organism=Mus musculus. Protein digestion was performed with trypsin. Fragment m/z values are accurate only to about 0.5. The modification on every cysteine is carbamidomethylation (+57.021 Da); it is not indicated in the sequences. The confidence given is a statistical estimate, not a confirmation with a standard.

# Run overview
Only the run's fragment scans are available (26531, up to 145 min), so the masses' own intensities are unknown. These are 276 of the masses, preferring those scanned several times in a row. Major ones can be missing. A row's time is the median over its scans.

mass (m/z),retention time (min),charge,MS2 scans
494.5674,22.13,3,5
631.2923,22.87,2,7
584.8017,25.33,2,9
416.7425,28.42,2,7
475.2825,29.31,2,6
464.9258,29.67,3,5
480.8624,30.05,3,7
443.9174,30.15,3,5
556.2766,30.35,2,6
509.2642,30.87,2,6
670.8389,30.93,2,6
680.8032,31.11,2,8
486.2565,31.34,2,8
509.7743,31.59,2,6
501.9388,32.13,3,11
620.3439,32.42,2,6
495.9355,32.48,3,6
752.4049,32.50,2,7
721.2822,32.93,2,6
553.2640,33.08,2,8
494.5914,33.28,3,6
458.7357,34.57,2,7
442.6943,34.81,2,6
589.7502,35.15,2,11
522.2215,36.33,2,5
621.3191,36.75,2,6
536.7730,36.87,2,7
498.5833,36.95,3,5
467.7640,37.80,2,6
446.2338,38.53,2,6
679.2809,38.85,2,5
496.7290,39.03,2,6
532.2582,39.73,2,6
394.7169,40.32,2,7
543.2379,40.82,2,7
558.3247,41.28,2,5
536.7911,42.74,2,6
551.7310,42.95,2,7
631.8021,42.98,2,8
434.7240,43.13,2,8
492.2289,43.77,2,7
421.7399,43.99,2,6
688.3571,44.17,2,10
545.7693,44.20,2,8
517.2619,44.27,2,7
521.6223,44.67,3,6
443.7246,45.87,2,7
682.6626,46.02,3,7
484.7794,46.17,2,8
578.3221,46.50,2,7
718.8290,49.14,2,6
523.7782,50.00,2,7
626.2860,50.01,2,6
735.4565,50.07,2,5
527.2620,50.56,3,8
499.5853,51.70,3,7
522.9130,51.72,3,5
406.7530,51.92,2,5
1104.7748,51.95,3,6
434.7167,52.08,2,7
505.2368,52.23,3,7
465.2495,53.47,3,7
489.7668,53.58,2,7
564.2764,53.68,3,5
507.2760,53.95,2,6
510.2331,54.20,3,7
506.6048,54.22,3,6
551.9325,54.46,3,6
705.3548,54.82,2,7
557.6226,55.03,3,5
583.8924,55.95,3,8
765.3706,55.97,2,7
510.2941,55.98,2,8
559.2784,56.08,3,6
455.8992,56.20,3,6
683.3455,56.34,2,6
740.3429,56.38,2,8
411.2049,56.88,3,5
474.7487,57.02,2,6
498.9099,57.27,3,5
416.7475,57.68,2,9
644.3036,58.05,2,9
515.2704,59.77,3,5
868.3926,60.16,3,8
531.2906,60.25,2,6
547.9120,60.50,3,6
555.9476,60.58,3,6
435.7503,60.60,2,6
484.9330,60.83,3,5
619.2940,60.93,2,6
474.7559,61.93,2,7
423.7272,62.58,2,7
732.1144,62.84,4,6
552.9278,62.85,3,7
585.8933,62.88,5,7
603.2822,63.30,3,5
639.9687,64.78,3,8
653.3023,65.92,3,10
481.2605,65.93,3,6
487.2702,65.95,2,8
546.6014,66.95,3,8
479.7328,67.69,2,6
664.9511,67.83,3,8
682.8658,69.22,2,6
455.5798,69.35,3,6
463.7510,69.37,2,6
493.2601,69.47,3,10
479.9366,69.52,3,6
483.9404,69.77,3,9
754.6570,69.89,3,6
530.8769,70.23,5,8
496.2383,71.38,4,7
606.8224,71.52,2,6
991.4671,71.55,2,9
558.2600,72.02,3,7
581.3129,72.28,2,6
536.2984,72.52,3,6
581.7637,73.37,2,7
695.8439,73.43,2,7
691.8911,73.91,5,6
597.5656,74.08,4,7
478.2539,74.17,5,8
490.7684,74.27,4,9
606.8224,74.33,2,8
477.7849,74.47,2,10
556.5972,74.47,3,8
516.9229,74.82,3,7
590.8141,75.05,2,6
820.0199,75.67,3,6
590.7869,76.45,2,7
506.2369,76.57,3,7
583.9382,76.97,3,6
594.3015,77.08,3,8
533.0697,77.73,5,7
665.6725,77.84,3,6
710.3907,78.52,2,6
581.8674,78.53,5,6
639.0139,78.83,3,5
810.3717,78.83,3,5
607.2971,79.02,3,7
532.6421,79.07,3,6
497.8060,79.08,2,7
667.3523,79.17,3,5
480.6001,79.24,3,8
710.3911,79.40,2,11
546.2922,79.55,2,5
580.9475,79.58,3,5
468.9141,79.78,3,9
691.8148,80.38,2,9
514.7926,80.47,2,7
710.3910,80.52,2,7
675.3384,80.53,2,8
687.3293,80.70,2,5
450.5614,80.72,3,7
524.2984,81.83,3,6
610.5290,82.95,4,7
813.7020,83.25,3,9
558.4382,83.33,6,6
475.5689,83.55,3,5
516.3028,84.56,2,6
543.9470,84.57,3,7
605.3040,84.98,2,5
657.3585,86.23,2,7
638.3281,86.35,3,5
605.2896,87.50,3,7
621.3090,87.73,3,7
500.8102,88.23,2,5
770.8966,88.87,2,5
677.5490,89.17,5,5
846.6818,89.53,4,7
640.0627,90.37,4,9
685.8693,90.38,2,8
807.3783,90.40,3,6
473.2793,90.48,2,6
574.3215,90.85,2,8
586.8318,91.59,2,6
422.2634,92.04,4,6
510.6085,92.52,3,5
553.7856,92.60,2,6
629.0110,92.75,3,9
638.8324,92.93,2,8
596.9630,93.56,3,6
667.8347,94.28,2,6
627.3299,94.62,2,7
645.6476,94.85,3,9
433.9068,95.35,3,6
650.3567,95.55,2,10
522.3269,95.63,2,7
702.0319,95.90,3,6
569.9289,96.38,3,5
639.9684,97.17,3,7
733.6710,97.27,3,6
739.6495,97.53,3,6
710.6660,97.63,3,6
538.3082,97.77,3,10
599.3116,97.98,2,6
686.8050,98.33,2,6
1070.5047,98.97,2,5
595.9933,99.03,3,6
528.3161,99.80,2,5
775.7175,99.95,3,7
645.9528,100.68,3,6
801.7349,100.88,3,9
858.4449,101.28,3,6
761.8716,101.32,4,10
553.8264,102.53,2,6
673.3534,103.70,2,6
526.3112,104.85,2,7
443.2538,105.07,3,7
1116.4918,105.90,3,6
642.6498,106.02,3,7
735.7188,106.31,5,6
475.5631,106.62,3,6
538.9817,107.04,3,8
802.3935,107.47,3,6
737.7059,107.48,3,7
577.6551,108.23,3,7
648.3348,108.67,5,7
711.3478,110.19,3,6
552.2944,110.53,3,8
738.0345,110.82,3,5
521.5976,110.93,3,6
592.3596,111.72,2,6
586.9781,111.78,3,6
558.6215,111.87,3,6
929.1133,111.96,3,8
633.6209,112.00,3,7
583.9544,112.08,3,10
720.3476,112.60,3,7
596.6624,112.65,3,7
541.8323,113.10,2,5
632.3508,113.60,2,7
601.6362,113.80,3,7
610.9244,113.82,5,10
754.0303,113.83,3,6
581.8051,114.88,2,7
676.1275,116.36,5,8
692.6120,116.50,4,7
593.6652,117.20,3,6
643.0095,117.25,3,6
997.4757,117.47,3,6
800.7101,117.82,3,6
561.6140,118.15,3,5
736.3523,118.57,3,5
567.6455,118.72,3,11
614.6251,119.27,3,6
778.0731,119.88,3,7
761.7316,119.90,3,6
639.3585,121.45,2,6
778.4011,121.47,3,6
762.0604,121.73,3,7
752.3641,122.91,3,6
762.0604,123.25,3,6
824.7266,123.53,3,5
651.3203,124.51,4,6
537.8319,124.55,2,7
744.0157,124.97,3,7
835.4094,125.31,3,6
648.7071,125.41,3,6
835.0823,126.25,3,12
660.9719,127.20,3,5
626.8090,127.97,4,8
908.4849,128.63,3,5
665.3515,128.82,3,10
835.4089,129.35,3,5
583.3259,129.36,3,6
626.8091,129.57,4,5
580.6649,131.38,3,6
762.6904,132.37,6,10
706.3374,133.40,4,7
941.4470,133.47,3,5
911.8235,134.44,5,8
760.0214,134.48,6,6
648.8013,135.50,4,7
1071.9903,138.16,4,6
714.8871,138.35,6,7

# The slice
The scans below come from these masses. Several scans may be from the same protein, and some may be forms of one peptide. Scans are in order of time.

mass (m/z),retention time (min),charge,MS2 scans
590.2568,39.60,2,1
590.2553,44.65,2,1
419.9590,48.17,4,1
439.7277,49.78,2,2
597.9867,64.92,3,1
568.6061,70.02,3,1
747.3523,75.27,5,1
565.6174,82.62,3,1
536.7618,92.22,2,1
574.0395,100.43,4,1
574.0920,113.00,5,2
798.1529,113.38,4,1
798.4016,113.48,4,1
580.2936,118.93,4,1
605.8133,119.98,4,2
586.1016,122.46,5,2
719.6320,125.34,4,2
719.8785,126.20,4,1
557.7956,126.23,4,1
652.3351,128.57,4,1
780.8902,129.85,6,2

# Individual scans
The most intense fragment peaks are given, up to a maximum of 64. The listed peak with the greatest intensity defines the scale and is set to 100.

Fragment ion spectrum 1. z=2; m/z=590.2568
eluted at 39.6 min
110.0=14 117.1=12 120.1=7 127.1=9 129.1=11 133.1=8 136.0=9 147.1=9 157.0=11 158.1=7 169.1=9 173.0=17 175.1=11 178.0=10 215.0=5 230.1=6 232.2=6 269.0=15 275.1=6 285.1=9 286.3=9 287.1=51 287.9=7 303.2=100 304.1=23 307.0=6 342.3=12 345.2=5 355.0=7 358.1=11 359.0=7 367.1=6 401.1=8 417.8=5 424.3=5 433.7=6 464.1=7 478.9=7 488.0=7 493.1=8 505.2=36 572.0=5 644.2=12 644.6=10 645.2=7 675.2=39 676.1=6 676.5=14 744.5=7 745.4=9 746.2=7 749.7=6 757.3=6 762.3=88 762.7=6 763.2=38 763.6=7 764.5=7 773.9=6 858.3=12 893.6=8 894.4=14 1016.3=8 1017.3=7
Ranking:
- N[Deamidated]GNMSGISDQR (98%)
From: Heparin cofactor 2 (Serpind1, P49182)
Interpreted peaks: 303.2 y2+, 762.3 y7+ or b8+, 287.1 b3+, 675.2 y6+ or b7+, 505.2 y4+, 173.0 b2+, 269.0 b3-H2O+, 175.1 y1+, 157.0 y1-H2O+, 745.4 y7-NH3+ or b8-NH3+, 285.1 y2-H2O+, 401.1 b4-NH3+

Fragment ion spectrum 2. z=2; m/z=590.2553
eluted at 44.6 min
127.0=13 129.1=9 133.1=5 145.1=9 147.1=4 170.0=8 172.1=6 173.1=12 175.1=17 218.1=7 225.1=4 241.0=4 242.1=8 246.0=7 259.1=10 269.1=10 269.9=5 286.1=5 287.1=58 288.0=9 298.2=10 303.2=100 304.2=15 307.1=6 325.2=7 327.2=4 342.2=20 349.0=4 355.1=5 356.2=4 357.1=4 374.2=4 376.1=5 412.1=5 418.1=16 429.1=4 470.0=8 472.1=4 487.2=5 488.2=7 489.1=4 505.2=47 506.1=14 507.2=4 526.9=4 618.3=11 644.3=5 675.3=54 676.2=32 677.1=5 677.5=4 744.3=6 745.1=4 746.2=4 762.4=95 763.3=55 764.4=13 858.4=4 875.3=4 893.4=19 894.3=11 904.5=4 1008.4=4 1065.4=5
Same precursor as scan 1, but 5 min later. A modification may sit on another residue here, which would move the fragments between the two sites. Shared peaks include that scan's b3+, y1+ and y2+.
Ranking:
- NGN[Deamidated]MSGISDQR (60%)
- N[Deamidated]GNMSGISDQR (35%)
From: Heparin cofactor 2 (Serpind1, P49182)
Interpreted peaks under the best match: 303.2 y2+, 762.4 y7+, 287.1 b3+, 763.3 y7+ 13C, 675.3 y6+, 505.2 y4+ or b5+, 893.4 y8+, 175.1 y1+, 418.1 b4+ or y3+, 894.3 y8+ 13C, 618.3 y5+, 269.1 b3-H2O+, 259.1 a3+, 172.1 b2+, 1065.4 y10+, 286.1 y2-NH3+, 1008.4 y9+, 875.3 y8-H2O+

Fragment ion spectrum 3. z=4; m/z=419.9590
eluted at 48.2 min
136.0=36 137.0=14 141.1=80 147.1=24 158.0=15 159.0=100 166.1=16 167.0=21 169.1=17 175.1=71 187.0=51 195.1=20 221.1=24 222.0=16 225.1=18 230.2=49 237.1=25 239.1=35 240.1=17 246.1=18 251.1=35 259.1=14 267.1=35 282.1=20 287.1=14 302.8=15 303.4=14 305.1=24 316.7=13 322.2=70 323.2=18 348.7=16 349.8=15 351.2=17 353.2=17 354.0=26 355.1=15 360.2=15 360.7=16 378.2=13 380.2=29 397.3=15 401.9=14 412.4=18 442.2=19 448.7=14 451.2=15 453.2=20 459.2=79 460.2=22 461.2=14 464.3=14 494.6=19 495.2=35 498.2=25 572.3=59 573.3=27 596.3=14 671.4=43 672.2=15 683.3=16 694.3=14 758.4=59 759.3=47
Ranking:
- GETHEEVHSVLHFR (99%)
From: Heparin cofactor 2 (Serpind1, P49182)
Interpreted peaks: 159.0 a2+, 459.2 y3+, 175.1 y1+, 322.2 y2+, 758.4 y6+, 572.3 y4+, 187.0 b2+, 230.2 y3++, 671.4 y5+, 573.3 y4+ 13C, 305.1 y2-NH3+, 442.2 y3-NH3+, 672.2 y5+ 13C, 448.7 y7++

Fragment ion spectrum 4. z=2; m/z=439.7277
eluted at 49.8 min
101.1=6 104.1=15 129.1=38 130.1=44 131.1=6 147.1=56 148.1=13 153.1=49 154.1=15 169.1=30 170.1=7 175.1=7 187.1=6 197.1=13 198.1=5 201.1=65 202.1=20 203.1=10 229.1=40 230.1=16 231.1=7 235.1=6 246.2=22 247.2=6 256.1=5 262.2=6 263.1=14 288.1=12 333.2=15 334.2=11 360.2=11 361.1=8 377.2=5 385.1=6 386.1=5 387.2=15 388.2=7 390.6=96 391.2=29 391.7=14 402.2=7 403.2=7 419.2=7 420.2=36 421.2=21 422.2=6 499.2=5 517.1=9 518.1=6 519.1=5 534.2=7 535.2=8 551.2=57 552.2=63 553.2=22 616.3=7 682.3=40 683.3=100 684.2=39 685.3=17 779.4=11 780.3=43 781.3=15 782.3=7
Ranking:
- VPMMSSVK (99%)
From: Plasma protease C1 inhibitor (Serping1, P97290)
Interpreted peaks: 551.2 y5+, 147.1 y1+, 130.1 y1-NH3+, 229.1 y2-NH3+, 682.3 y6+, 129.1 y1-H2O+, 420.2 y4+, 169.1 a2+, 246.2 y2+, 104.1 imm. M, 333.2 y3+, 197.1 b2+, 779.4 y7+, 534.2 y5-NH3+, 403.2 y4-NH3+, 402.2 y4-H2O+

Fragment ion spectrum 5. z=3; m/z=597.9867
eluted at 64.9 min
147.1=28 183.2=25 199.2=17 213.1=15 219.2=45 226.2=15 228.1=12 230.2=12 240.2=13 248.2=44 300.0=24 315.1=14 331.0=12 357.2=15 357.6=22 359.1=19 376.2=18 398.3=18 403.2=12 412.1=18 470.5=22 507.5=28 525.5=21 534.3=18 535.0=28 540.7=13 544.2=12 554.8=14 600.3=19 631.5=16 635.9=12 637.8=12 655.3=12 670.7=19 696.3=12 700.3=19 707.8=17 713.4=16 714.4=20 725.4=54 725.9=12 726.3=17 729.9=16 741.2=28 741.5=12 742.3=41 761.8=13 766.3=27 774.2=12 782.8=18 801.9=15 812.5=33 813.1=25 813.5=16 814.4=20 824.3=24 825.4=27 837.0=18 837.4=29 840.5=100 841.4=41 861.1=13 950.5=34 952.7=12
Ranking:
- LNEREVVKVSMMQTK (99%)
From: Heparin cofactor 2 (Serpind1, P49182)
Interpreted peaks: 725.4 y6+, 248.2 y2+, 147.1 y1+, 507.5 y4+, 824.3 y7+, 534.3 b9++, 376.2 y3+, 357.2 b3+, 952.7 y8+, 741.5 b6+, 230.2 y2-H2O+, 228.1 b2+

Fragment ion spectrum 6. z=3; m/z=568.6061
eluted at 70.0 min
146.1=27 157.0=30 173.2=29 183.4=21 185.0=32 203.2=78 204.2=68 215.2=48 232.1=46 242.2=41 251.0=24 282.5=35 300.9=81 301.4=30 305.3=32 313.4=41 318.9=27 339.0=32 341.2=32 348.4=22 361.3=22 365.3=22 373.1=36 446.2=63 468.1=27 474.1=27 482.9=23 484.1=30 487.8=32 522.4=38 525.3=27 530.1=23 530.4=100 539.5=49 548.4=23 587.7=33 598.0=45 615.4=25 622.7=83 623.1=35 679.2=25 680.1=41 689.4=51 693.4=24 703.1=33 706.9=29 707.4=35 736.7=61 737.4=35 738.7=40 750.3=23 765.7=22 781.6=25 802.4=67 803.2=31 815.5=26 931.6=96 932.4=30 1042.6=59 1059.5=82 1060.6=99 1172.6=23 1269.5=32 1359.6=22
Ranking:
- ACGGDAIQEDLKAAER (99%)
From: F-actin-uncapping protein LRRC16A (Carmil1, Q6EDY6)
Interpreted peaks: 530.4 y9++, 622.7 y11++, 1059.5 y9+, 802.4 y7+, 446.2 y4+, 736.7 y14++, 232.1 b2+, 680.1 y12++, 1172.6 y10+, 765.7 b15++

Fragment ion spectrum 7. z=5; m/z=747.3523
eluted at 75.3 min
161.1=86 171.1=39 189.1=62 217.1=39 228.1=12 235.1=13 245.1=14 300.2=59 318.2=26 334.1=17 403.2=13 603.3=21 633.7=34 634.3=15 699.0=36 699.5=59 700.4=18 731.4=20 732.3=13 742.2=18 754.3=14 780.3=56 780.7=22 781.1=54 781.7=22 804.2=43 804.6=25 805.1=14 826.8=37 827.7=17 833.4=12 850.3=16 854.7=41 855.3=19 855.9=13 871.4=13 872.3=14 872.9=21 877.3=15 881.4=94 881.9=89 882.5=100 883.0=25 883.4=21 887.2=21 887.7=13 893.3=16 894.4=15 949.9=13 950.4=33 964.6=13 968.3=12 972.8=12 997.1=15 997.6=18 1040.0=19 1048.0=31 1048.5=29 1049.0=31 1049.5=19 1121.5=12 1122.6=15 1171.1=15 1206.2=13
Ranking: unknown

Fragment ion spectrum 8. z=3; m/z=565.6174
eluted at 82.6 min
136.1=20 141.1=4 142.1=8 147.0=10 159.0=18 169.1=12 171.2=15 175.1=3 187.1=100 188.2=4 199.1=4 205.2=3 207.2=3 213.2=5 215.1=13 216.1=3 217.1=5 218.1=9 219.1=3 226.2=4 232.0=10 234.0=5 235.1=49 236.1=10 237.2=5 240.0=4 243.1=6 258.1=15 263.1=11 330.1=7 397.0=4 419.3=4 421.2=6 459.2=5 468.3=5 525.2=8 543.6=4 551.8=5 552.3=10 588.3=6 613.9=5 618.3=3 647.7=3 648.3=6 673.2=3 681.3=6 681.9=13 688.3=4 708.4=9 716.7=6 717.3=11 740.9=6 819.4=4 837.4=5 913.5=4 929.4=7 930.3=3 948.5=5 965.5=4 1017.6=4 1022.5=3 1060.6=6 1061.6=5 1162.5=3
Ranking:
- DFACVHQALKGFSSK (99%)
From: Plasma protease C1 inhibitor (Serping1, P97290)
Interpreted peaks: 235.1 a2+, 263.1 b2+, 717.3 y13++, 552.3 y10++, 147.0 y1+, 708.4 y13-NH3++ or y13-H2O++, 525.2 y5+, 929.4 b8+, 681.3 y12++, 837.4 y8+, 234.0 y2+, 217.1 y2-NH3+, 468.3 y4+, 965.5 y9+, 419.3 y8++, 930.3 b8+ 13C

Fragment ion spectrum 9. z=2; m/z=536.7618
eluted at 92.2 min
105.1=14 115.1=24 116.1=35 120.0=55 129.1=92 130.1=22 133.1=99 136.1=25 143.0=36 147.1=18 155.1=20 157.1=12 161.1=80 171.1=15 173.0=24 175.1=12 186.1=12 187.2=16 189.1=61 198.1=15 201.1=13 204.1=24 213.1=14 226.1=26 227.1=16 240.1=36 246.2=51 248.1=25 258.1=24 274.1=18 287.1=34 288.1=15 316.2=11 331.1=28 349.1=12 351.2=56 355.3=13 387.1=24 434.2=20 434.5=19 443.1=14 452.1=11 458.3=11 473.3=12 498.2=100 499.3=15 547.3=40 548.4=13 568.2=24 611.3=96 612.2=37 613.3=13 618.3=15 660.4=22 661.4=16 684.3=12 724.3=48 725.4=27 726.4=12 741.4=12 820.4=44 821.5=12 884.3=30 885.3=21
Ranking:
- TSCLLFM[Oxidation]GK (99%)
From: Heparin cofactor 2 (Serpind1, P49182)
Interpreted peaks: 498.2 y4+, 611.3 y5+, 129.1 y1-H2O+, 161.1 a2+, 189.1 b2+, 351.2 y3+, 120.0 imm. F, 724.3 y6+, 612.2 y5+ 13C, 884.3 y7+, 331.1 b3-H2O+, 725.4 y6+ 13C, 204.1 y2+, 885.3 y7+ 13C, 147.1 y1+, 499.3 y4+ 13C, 171.1 b2-H2O+, 349.1 b3+, 186.1 y2-H2O+

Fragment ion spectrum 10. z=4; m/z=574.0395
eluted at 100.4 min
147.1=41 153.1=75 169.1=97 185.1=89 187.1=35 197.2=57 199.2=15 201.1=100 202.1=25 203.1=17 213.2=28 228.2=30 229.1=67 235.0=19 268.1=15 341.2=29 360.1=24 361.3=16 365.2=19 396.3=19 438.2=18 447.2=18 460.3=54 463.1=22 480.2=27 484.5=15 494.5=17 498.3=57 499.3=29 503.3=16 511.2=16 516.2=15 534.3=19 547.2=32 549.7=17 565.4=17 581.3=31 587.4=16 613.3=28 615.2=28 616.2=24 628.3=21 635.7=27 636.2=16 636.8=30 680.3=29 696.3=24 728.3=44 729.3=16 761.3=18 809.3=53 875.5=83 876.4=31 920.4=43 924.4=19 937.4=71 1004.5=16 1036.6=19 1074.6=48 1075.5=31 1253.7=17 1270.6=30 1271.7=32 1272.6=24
Ranking:
- VPMMSSVKYPVAQFDDHTLK (99%)
From: Plasma protease C1 inhibitor (Serping1, P97290)
Interpreted peaks: 169.1 a2+, 875.5 y7+, 498.3 y4+, 197.2 b2+, 1074.6 y9+, 728.3 y6+, 147.1 y1+, 876.4 y7+ 13C, 1075.5 y9+ 13C, 1270.6 y11+, 613.3 y5+, 615.2 b6-H2O+, 635.7 y11++, 438.2 y7++, 729.3 y6+ 13C, 361.3 y3+, 587.4 y10++

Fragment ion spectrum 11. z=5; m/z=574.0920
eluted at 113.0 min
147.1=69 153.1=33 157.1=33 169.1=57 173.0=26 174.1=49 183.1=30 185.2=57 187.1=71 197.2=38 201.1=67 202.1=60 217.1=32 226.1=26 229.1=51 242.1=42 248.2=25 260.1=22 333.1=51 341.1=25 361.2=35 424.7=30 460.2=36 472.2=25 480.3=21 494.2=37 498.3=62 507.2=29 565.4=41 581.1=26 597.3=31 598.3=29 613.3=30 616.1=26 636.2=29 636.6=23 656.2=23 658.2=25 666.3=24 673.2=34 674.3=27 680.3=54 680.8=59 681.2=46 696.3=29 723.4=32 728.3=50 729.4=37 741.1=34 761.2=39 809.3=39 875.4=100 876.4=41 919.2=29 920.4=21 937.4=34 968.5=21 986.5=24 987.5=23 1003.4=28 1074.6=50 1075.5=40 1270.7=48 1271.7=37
Compared with scan 10, the neutral mass is about 573.29 Da heavier. Recurring here: scan 10's y1+, y3+, y4+, y5+, y6+, y7+, y9+ and y11+.
Ranking:
- NSMIKVPMMSSVKYPVAQFDDHTLK (99%)
From: Plasma protease C1 inhibitor (Serping1, P97290)
Interpreted peaks: 875.4 y7+, 147.1 y1+, 498.3 y4+, 333.1 b3+, 1074.6 y9+, 728.3 y6+, 174.1 a2+, 1270.7 y11+, 876.4 y7+ 13C, 565.4 b15+++, 1075.5 y9+ 13C, 1271.7 y11+ 13C, 361.2 y3+, 673.2 b6+, 613.3 y5+, 1003.4 y8+, 986.5 y8-NH3+, 656.2 y17+++, 260.1 y2+, 480.3 y4-H2O+

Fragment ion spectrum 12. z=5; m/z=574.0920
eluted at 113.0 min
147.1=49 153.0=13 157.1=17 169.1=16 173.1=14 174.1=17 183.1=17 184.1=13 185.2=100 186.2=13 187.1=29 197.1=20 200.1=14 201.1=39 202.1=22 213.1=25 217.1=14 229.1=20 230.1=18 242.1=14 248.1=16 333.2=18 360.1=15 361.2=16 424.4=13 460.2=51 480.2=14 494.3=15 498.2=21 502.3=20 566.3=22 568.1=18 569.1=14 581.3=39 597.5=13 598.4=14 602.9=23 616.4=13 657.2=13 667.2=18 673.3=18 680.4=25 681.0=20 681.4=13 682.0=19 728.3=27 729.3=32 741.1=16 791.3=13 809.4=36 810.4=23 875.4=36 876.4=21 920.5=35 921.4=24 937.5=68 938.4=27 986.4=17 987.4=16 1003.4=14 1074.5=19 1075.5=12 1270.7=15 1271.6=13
Same precursor as scan 11 and at about the same time. Shared peaks include that scan's y1+, y3+, y4+, y6+, y7+, y8+, y9+ and y11+.
Ranking:
- NSMIKVPMMSSVKYPVAQFDDHTLK (90%)
From: Plasma protease C1 inhibitor (Serping1, P97290)
Interpreted peaks: 147.1 y1+, 875.4 y7+, 728.3 y6+, 498.2 y4+, 876.4 y7+ 13C, 502.3 y8++, 1074.5 y9+, 333.2 b3+, 673.3 b6+, 174.1 a2+, 986.4 y8-NH3+, 361.2 y3+, 1270.7 y11+, 480.2 y4-H2O+, 1003.4 y8+, 1271.6 y11+ 13C, 1075.5 y9+ 13C

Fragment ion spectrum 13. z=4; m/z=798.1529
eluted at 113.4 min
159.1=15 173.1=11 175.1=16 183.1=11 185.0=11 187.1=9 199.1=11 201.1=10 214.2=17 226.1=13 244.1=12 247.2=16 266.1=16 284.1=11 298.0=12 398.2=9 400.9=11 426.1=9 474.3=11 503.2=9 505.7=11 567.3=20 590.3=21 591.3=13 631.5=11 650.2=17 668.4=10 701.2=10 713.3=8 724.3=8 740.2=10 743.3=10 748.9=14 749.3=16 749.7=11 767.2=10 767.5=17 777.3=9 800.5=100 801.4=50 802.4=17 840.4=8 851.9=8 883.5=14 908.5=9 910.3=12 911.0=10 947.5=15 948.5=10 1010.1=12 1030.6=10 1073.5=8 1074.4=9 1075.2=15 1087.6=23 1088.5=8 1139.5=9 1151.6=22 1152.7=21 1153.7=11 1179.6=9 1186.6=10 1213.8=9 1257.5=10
Ranking:
- HQSTITVNEEGTQAAAVTTVGFM[Oxidation]PLSTQVR (90%)
From: Heparin cofactor 2 (Serpind1, P49182)
Interpreted peaks: 800.5 y7+, 801.4 y7+ 13C, 1151.6 y10+, 590.3 y5+, 567.3 b5+, 767.5 b7+, 266.1 b2+, 175.1 y1+, 947.5 y8+, 883.5 y17++, 748.9 b14++, 474.3 y8++, 505.7 b9++, 284.1 b5++, 400.9 y7++, 948.5 y8+ 13C, 1186.6 b23-H2O++, 668.4 b6+, 503.2 y4+, 1139.5 b10+

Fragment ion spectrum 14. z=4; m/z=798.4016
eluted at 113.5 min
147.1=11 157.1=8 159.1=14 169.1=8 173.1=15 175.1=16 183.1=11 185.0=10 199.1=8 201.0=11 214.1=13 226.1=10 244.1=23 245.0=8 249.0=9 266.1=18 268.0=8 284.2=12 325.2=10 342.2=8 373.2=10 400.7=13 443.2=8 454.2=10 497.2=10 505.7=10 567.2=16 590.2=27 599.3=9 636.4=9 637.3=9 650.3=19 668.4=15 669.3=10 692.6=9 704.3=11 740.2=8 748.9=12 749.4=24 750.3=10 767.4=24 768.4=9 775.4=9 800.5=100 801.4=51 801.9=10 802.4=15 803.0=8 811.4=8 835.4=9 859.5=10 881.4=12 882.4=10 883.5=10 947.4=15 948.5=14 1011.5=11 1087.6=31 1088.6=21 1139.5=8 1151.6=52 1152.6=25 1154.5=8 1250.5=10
Ranking:
- HQSTITVNEEGTQAAAVTTVGFM[Oxidation]PLSTQVR via the M+1 peak (99%)
From: Heparin cofactor 2 (Serpind1, P49182)
Interpreted peaks: 800.5 y7+, 1151.6 y10+, 801.4 y7+ 13C, 590.2 y5+, 1152.6 y10+ 13C, 749.4 b7-H2O+, 767.4 b7+, 650.3 b6-H2O+, 266.1 b2+, 175.1 y1+, 567.2 b5+, 947.4 y8+, 668.4 b6+, 400.7 y7++, 284.2 b5++, 881.4 b8+, 748.9 b14++, 505.7 b9++, 325.2 a3+, 454.2 b4+, 750.3 b7-H2O+ 13C, 1250.5 y11+, 775.4 b15-H2O++, 768.4 b7+ 13C, 157.1 y1-H2O+, 1139.5 b10+

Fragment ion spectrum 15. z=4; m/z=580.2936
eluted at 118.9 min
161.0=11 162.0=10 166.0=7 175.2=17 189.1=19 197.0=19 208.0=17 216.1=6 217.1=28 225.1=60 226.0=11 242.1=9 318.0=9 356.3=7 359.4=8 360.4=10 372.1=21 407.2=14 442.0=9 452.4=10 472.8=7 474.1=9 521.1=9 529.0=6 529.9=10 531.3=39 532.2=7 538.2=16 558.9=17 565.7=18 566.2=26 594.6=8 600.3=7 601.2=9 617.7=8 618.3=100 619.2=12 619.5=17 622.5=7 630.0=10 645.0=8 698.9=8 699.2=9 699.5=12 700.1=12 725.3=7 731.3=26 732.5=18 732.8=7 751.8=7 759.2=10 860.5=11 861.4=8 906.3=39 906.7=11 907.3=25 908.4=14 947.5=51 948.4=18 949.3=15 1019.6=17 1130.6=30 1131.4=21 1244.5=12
Ranking:
- SHFGRDLMADLKSEISGDLAR (99%)
From: Annexin A6 (Anxa6, P14824)
Interpreted peaks: 618.3 y6+, 225.1 b2+, 947.5 y9+, 531.3 y5+, 1130.6 b10+, 731.3 y7+, 566.2 b10++, 372.1 b3+, 1131.4 b10+ 13C, 197.0 a2+, 948.4 y9+ 13C, 175.2 y1+, 538.2 y10++, 407.2 b7++, 619.2 y6+ 13C, 860.5 y8+, 698.9 y19+++, 861.4 y8+ 13C, 622.5 b11++, 472.8 b8++, 532.2 y5+ 13C, 600.3 y6-H2O+

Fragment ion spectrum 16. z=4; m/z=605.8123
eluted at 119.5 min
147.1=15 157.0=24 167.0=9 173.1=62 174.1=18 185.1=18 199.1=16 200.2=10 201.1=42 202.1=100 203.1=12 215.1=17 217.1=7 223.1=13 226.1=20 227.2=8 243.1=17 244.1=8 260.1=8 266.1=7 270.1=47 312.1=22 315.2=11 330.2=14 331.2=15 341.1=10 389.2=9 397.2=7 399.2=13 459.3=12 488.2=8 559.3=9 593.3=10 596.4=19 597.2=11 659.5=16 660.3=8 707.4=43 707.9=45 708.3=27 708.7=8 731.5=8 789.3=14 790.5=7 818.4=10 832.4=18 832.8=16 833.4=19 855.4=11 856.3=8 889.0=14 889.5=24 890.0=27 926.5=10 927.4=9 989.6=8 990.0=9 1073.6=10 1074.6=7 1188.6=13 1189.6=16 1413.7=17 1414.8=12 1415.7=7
Ranking:
- SNLESILSYPKDFACVHQALK (99%)
From: Plasma protease C1 inhibitor (Serping1, P97290)
Interpreted peaks: 202.1 b2+, 707.4 y12++, 596.4 y5+, 832.4 y14++, 185.1 b2-NH3+, 1413.7 y12+, 243.1 y2-NH3+, 147.1 y1+, 331.2 y3+, 889.0 y15++, 789.3 y13++, 1188.6 y10+, 459.3 y4+, 1414.8 y12+ 13C, 855.4 y7+, 315.2 b3+, 1073.6 y9+, 926.5 y8+, 593.3 y15+++, 260.1 y2+, 856.3 y7+ 13C, 1074.6 y9+ 13C, 397.2 y10+++, 266.1 b5++

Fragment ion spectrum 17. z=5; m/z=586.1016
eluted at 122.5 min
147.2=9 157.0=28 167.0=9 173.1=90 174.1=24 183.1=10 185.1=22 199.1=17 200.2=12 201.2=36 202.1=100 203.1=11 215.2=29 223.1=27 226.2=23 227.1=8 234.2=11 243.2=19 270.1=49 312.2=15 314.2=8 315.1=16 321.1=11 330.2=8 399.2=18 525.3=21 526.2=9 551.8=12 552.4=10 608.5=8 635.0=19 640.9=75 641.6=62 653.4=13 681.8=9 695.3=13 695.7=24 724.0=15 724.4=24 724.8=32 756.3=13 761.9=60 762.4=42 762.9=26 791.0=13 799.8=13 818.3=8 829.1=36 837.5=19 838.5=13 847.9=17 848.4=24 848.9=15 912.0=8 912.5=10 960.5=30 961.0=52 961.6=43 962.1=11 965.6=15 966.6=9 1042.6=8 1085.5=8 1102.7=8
Compared with scan 16, the neutral mass is about 506.25 Da heavier. Recurring here: scan 16's b2+, b3+ and y1+. Moved by the same mass, divided by the ion's charge: scan 16's y3+ to 837.5 (y8+ here), y4+ to 965.6 (y9+ here), y5+ to 1102.7 (y10+ here), y12++ to 960.5 (y17++ here), y15+++ to 761.9 (y20+++ here).
Ranking:
- SNLESILSYPKDFACVHQALKGFSSK (99%)
From: Plasma protease C1 inhibitor (Serping1, P97290)
Interpreted peaks: 202.1 b2+, 640.9 y17+++, 761.9 y20+++, 960.5 y17++, 724.4 y19+++, 848.4 y15++, 185.1 b2-NH3+, 525.3 y5+, 837.5 y8+, 315.1 b3+, 965.6 y9+, 653.4 y6+, 695.3 y18+++, 551.8 y10++, 321.1 y3+, 234.2 y2+, 526.2 y5+ 13C, 966.6 y9+ 13C, 147.2 y1+, 1102.7 y10+, 1085.5 y19++ or y10-NH3+, 912.0 y16++

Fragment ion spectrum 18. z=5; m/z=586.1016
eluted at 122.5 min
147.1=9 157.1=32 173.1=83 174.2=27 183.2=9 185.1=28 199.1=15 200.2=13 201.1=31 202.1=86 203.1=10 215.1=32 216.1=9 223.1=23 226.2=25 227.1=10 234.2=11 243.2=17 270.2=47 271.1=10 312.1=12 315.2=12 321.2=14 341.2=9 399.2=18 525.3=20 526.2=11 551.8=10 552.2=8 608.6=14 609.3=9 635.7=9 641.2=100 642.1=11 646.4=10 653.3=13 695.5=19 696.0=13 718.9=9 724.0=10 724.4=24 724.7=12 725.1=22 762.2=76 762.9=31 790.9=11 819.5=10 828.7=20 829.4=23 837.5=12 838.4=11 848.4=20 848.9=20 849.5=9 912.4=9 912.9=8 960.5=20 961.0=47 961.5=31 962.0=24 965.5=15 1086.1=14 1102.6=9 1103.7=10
Same precursor as scan 17 and at about the same time. Shared peaks include scan 17's y6+, y8+, y9+, y10+, y15++, y17++, y19+++ and y20+++.
Ranking:
- SNLESILSYPKDFACVHQALKGFSSK (99%)
From: Plasma protease C1 inhibitor (Serping1, P97290)
Interpreted peaks: 202.1 b2+, 762.2 y20+++, 185.1 b2-NH3+, 724.4 y19+++, 960.5 y17++, 848.4 y15++, 525.3 y5+, 828.7 y22+++, 965.5 y9+, 321.2 y3+, 653.3 y6+, 315.2 b3+, 837.5 y8+, 234.2 y2+, 790.9 y14++, 819.5 y8-H2O+, 147.1 y1+, 1102.6 y10+, 912.9 b16++

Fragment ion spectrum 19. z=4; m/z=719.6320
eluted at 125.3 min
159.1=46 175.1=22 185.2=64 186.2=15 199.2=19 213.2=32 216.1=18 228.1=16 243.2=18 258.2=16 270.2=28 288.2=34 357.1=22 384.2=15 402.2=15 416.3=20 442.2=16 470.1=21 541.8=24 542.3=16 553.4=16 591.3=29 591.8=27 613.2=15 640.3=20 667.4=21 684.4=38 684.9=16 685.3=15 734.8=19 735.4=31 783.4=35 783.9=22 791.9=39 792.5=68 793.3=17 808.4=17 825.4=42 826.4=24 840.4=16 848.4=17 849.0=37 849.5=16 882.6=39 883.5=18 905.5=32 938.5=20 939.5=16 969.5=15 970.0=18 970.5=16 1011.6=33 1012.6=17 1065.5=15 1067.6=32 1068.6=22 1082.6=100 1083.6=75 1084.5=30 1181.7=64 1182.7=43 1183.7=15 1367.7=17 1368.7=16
Ranking:
- VLGPDSAANLELINTWVAENTNHKIR (99%)
From: Plasma protease C1 inhibitor (Serping1, P97290)
Interpreted peaks: 1082.6 y9+, 1083.6 y9+ 13C, 1181.7 y10+, 185.2 a2+, 159.1 imm. W, 1182.7 y10+ 13C, 825.4 b9+, 791.9 y13++, 882.6 y7+, 684.4 y17+++ or y11++, 288.2 y2+, 1011.6 y8+, 213.2 b2+, 1067.6 b11+, 591.3 y10++ or b12++, 270.2 b3+, 826.4 b9+ 13C, 541.8 y9++, 1068.6 b11+ 13C, 175.1 y1+, 667.4 y5+, 640.3 b7+, 938.5 b10+, 416.3 y3+, 883.5 y7+ 13C, 1012.6 y8+ 13C, 1367.7 y11+, 808.4 b9-NH3+, 848.4 y14++ or b16++, 1368.7 y11+ 13C, 553.4 y4+, 1065.5 y9-NH3+, 969.5 y16++

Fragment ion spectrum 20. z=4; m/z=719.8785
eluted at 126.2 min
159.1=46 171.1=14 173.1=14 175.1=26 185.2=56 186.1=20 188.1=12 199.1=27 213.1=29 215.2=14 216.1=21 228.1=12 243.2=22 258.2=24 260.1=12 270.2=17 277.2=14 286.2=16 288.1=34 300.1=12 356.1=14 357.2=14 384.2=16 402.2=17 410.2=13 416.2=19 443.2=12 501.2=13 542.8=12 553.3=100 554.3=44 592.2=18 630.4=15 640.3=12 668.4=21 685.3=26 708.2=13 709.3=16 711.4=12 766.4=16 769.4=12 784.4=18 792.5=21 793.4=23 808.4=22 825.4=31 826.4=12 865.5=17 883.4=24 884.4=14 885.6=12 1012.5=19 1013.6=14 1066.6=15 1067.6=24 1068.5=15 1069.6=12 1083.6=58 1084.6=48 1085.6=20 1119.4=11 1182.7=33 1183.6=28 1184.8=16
Compared with scan 19, the neutral mass is about 0.99 Da heavier. Shared peaks include that scan's b3+, b7+, b9+, b11+, y1+, y2+, y3+ and y4+.
Ranking:
- VLGPDSAANLELINTWVAENTN[Deamidated]HKIR (95%)
From: Plasma protease C1 inhibitor (Serping1, P97290)
Interpreted peaks: 553.3 y4+, 1083.6 y9+, 185.2 a2+, 1084.6 y9+ 13C, 159.1 imm. W, 554.3 y4+ 13C, 288.1 y2+, 1182.7 y10+, 825.4 b9+, 213.1 b2+, 1183.6 y10+ 13C, 175.1 y1+, 1067.6 b11+, 883.4 y7+, 808.4 b9-NH3+, 792.5 y13++, 668.4 y5+, 1012.5 y8+, 416.2 y3+, 865.5 y7-H2O+, 270.2 b3+, 1068.5 b11+ 13C, 884.4 y7+ 13C, 1013.6 y8+ 13C, 277.2 y4++, 711.4 b8+, 826.4 b9+ 13C, 769.4 y6+, 640.3 b7+, 1119.4 y19++

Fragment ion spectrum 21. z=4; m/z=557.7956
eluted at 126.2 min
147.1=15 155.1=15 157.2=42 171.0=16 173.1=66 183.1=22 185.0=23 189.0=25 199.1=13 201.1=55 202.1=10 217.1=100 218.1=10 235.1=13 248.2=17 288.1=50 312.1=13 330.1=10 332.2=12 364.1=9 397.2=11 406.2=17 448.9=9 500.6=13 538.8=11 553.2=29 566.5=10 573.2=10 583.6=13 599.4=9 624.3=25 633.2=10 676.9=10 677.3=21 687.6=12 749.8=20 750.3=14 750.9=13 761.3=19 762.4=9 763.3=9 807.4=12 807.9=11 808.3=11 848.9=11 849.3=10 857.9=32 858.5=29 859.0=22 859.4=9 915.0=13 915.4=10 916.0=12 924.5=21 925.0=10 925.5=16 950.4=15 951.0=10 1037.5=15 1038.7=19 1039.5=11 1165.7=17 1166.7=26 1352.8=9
Ranking:
- LSEALTDFSVKLYHAFSATK (99%)
From: Plasma protease C1 inhibitor (Serping1, P97290)
Interpreted peaks: 173.1 a2+, 201.1 b2+, 857.9 y15++, 553.2 y5+, 624.3 y6+, 183.1 b2-H2O+, 924.5 y8+, 749.8 y13++, 761.3 y7+, 1165.7 y10+, 406.2 y4+, 248.2 y2+, 147.1 y1+, 1037.5 y9+, 500.6 y13+++, 312.1 b3-H2O+, 583.6 y10++, 807.4 y14++, 848.9 y15-H2O++, 330.1 b3+, 762.4 y7+ 13C

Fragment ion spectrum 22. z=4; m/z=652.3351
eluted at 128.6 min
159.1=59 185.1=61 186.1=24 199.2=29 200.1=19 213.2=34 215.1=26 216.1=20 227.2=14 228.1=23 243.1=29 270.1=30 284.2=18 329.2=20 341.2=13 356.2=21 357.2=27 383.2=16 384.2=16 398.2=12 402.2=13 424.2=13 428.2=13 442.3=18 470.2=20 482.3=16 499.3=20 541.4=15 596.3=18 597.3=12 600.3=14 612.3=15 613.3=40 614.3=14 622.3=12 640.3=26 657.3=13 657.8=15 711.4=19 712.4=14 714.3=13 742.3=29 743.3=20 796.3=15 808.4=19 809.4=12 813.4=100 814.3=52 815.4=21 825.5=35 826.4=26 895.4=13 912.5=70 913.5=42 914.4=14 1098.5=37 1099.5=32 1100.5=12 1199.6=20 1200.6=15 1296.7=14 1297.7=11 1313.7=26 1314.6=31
Relative to scan 19, the neutral mass is about 269.19 Da lighter. The peaks in common include scan 19's b2+, b3+, b7+ and b9+. Moved by the same mass: scan 19's y4+ to 284.2 (y2+ here), y5+ to 398.2 (y3+ here), y7+ to 613.3 (y5+ here), y8+ to 742.3 (y6+ here), y9+ to 813.4 (y7+ here).
Ranking:
- VLGPDSAANLELINTWVAENTNHK (99%)
From: Plasma protease C1 inhibitor (Serping1, P97290)
Interpreted peaks: 813.4 y7+, 912.5 y8+, 185.1 a2+, 159.1 imm. W, 814.3 y7+ 13C, 913.5 y8+ 13C, 613.3 y5+, 1098.5 y9+, 825.5 b9+, 213.2 b2+, 1099.5 y9+ 13C, 270.1 b3+, 742.3 y6+, 1313.7 y11+, 640.3 b7+, 499.3 y4+, 1199.6 y10+, 711.4 b8+, 808.4 b9-NH3+, 596.3 y5-NH3+, 284.2 y2+, 482.3 b5+, 612.3 a7+, 796.3 y7-NH3+, 1200.6 y10+ 13C, 600.3 y10++, 614.3 y5+ 13C, 714.3 y12++, 895.4 y8-NH3+, 622.3 b7-H2O+, 398.2 y3+, 809.4 b9-NH3+ 13C

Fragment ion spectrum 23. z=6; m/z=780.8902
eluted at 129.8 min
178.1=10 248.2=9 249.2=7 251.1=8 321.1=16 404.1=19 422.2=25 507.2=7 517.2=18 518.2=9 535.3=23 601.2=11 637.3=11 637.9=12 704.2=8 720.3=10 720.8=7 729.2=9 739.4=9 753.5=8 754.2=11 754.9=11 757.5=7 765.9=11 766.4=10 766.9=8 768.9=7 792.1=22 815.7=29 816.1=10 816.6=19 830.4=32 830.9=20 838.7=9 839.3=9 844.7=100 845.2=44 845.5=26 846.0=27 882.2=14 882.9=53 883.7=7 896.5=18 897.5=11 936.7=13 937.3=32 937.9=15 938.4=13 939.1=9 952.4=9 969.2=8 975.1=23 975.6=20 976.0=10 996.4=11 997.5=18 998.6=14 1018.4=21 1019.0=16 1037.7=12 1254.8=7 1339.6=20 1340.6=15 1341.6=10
Ranking: no reliable match

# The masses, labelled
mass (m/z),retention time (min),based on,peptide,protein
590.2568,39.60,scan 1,N[Deamidated]GNMSGISDQR,Serpind1
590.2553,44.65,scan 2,NGN[Deamidated]MSGISDQR (site uncertain),Serpind1
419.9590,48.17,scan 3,GETHEEVHSVLHFR,Serpind1
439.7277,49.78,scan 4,VPMMSSVK,Serping1
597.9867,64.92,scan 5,LNEREVVKVSMMQTK,Serpind1
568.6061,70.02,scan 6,ACGGDAIQEDLKAAER,Carmil1
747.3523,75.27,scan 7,unknown,-
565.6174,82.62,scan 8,DFACVHQALKGFSSK,Serping1
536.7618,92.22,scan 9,TSCLLFM[Oxidation]GK,Serpind1
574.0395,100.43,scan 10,VPMMSSVKYPVAQFDDHTLK,Serping1
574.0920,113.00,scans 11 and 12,NSMIKVPMMSSVKYPVAQFDDHTLK,Serping1
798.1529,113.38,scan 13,HQSTITVNEEGTQAAAVTTVGFM[Oxidation]PLSTQVR,Serpind1
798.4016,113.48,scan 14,HQSTITVNEEGTQAAAVTTVGFM[Oxidation]PLSTQVR via the M+1 peak,Serpind1
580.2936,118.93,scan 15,SHFGRDLMADLKSEISGDLAR,Anxa6
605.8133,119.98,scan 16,SNLESILSYPKDFACVHQALK,Serping1
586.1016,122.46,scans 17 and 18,SNLESILSYPKDFACVHQALKGFSSK,Serping1
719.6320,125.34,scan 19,VLGPDSAANLELINTWVAENTNHKIR,Serping1
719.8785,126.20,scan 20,VLGPDSAANLELINTWVAENTN[Deamidated]HKIR,Serping1
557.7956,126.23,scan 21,LSEALTDFSVKLYHAFSATK,Serping1
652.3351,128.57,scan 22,VLGPDSAANLELINTWVAENTNHK,Serping1
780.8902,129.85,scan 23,unknown,-

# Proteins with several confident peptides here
- Scans 1, 2, 3, 5, 9, 13 and 14: 5 peptides of Heparin cofactor 2 (Serpind1, P49182). These scans cover residues 150-163, 294-308, 400-410, 418-447 and 463-471 of its 478 residues.
- Scans 4, 8, 10, 11, 12, 16, 17, 18, 19, 20, 21 and 22: 9 peptides of Plasma protease C1 inhibitor (Serping1, P97290). These scans cover residues 147-166, 196-221, 255-280 and 321-345 of its 504 residues.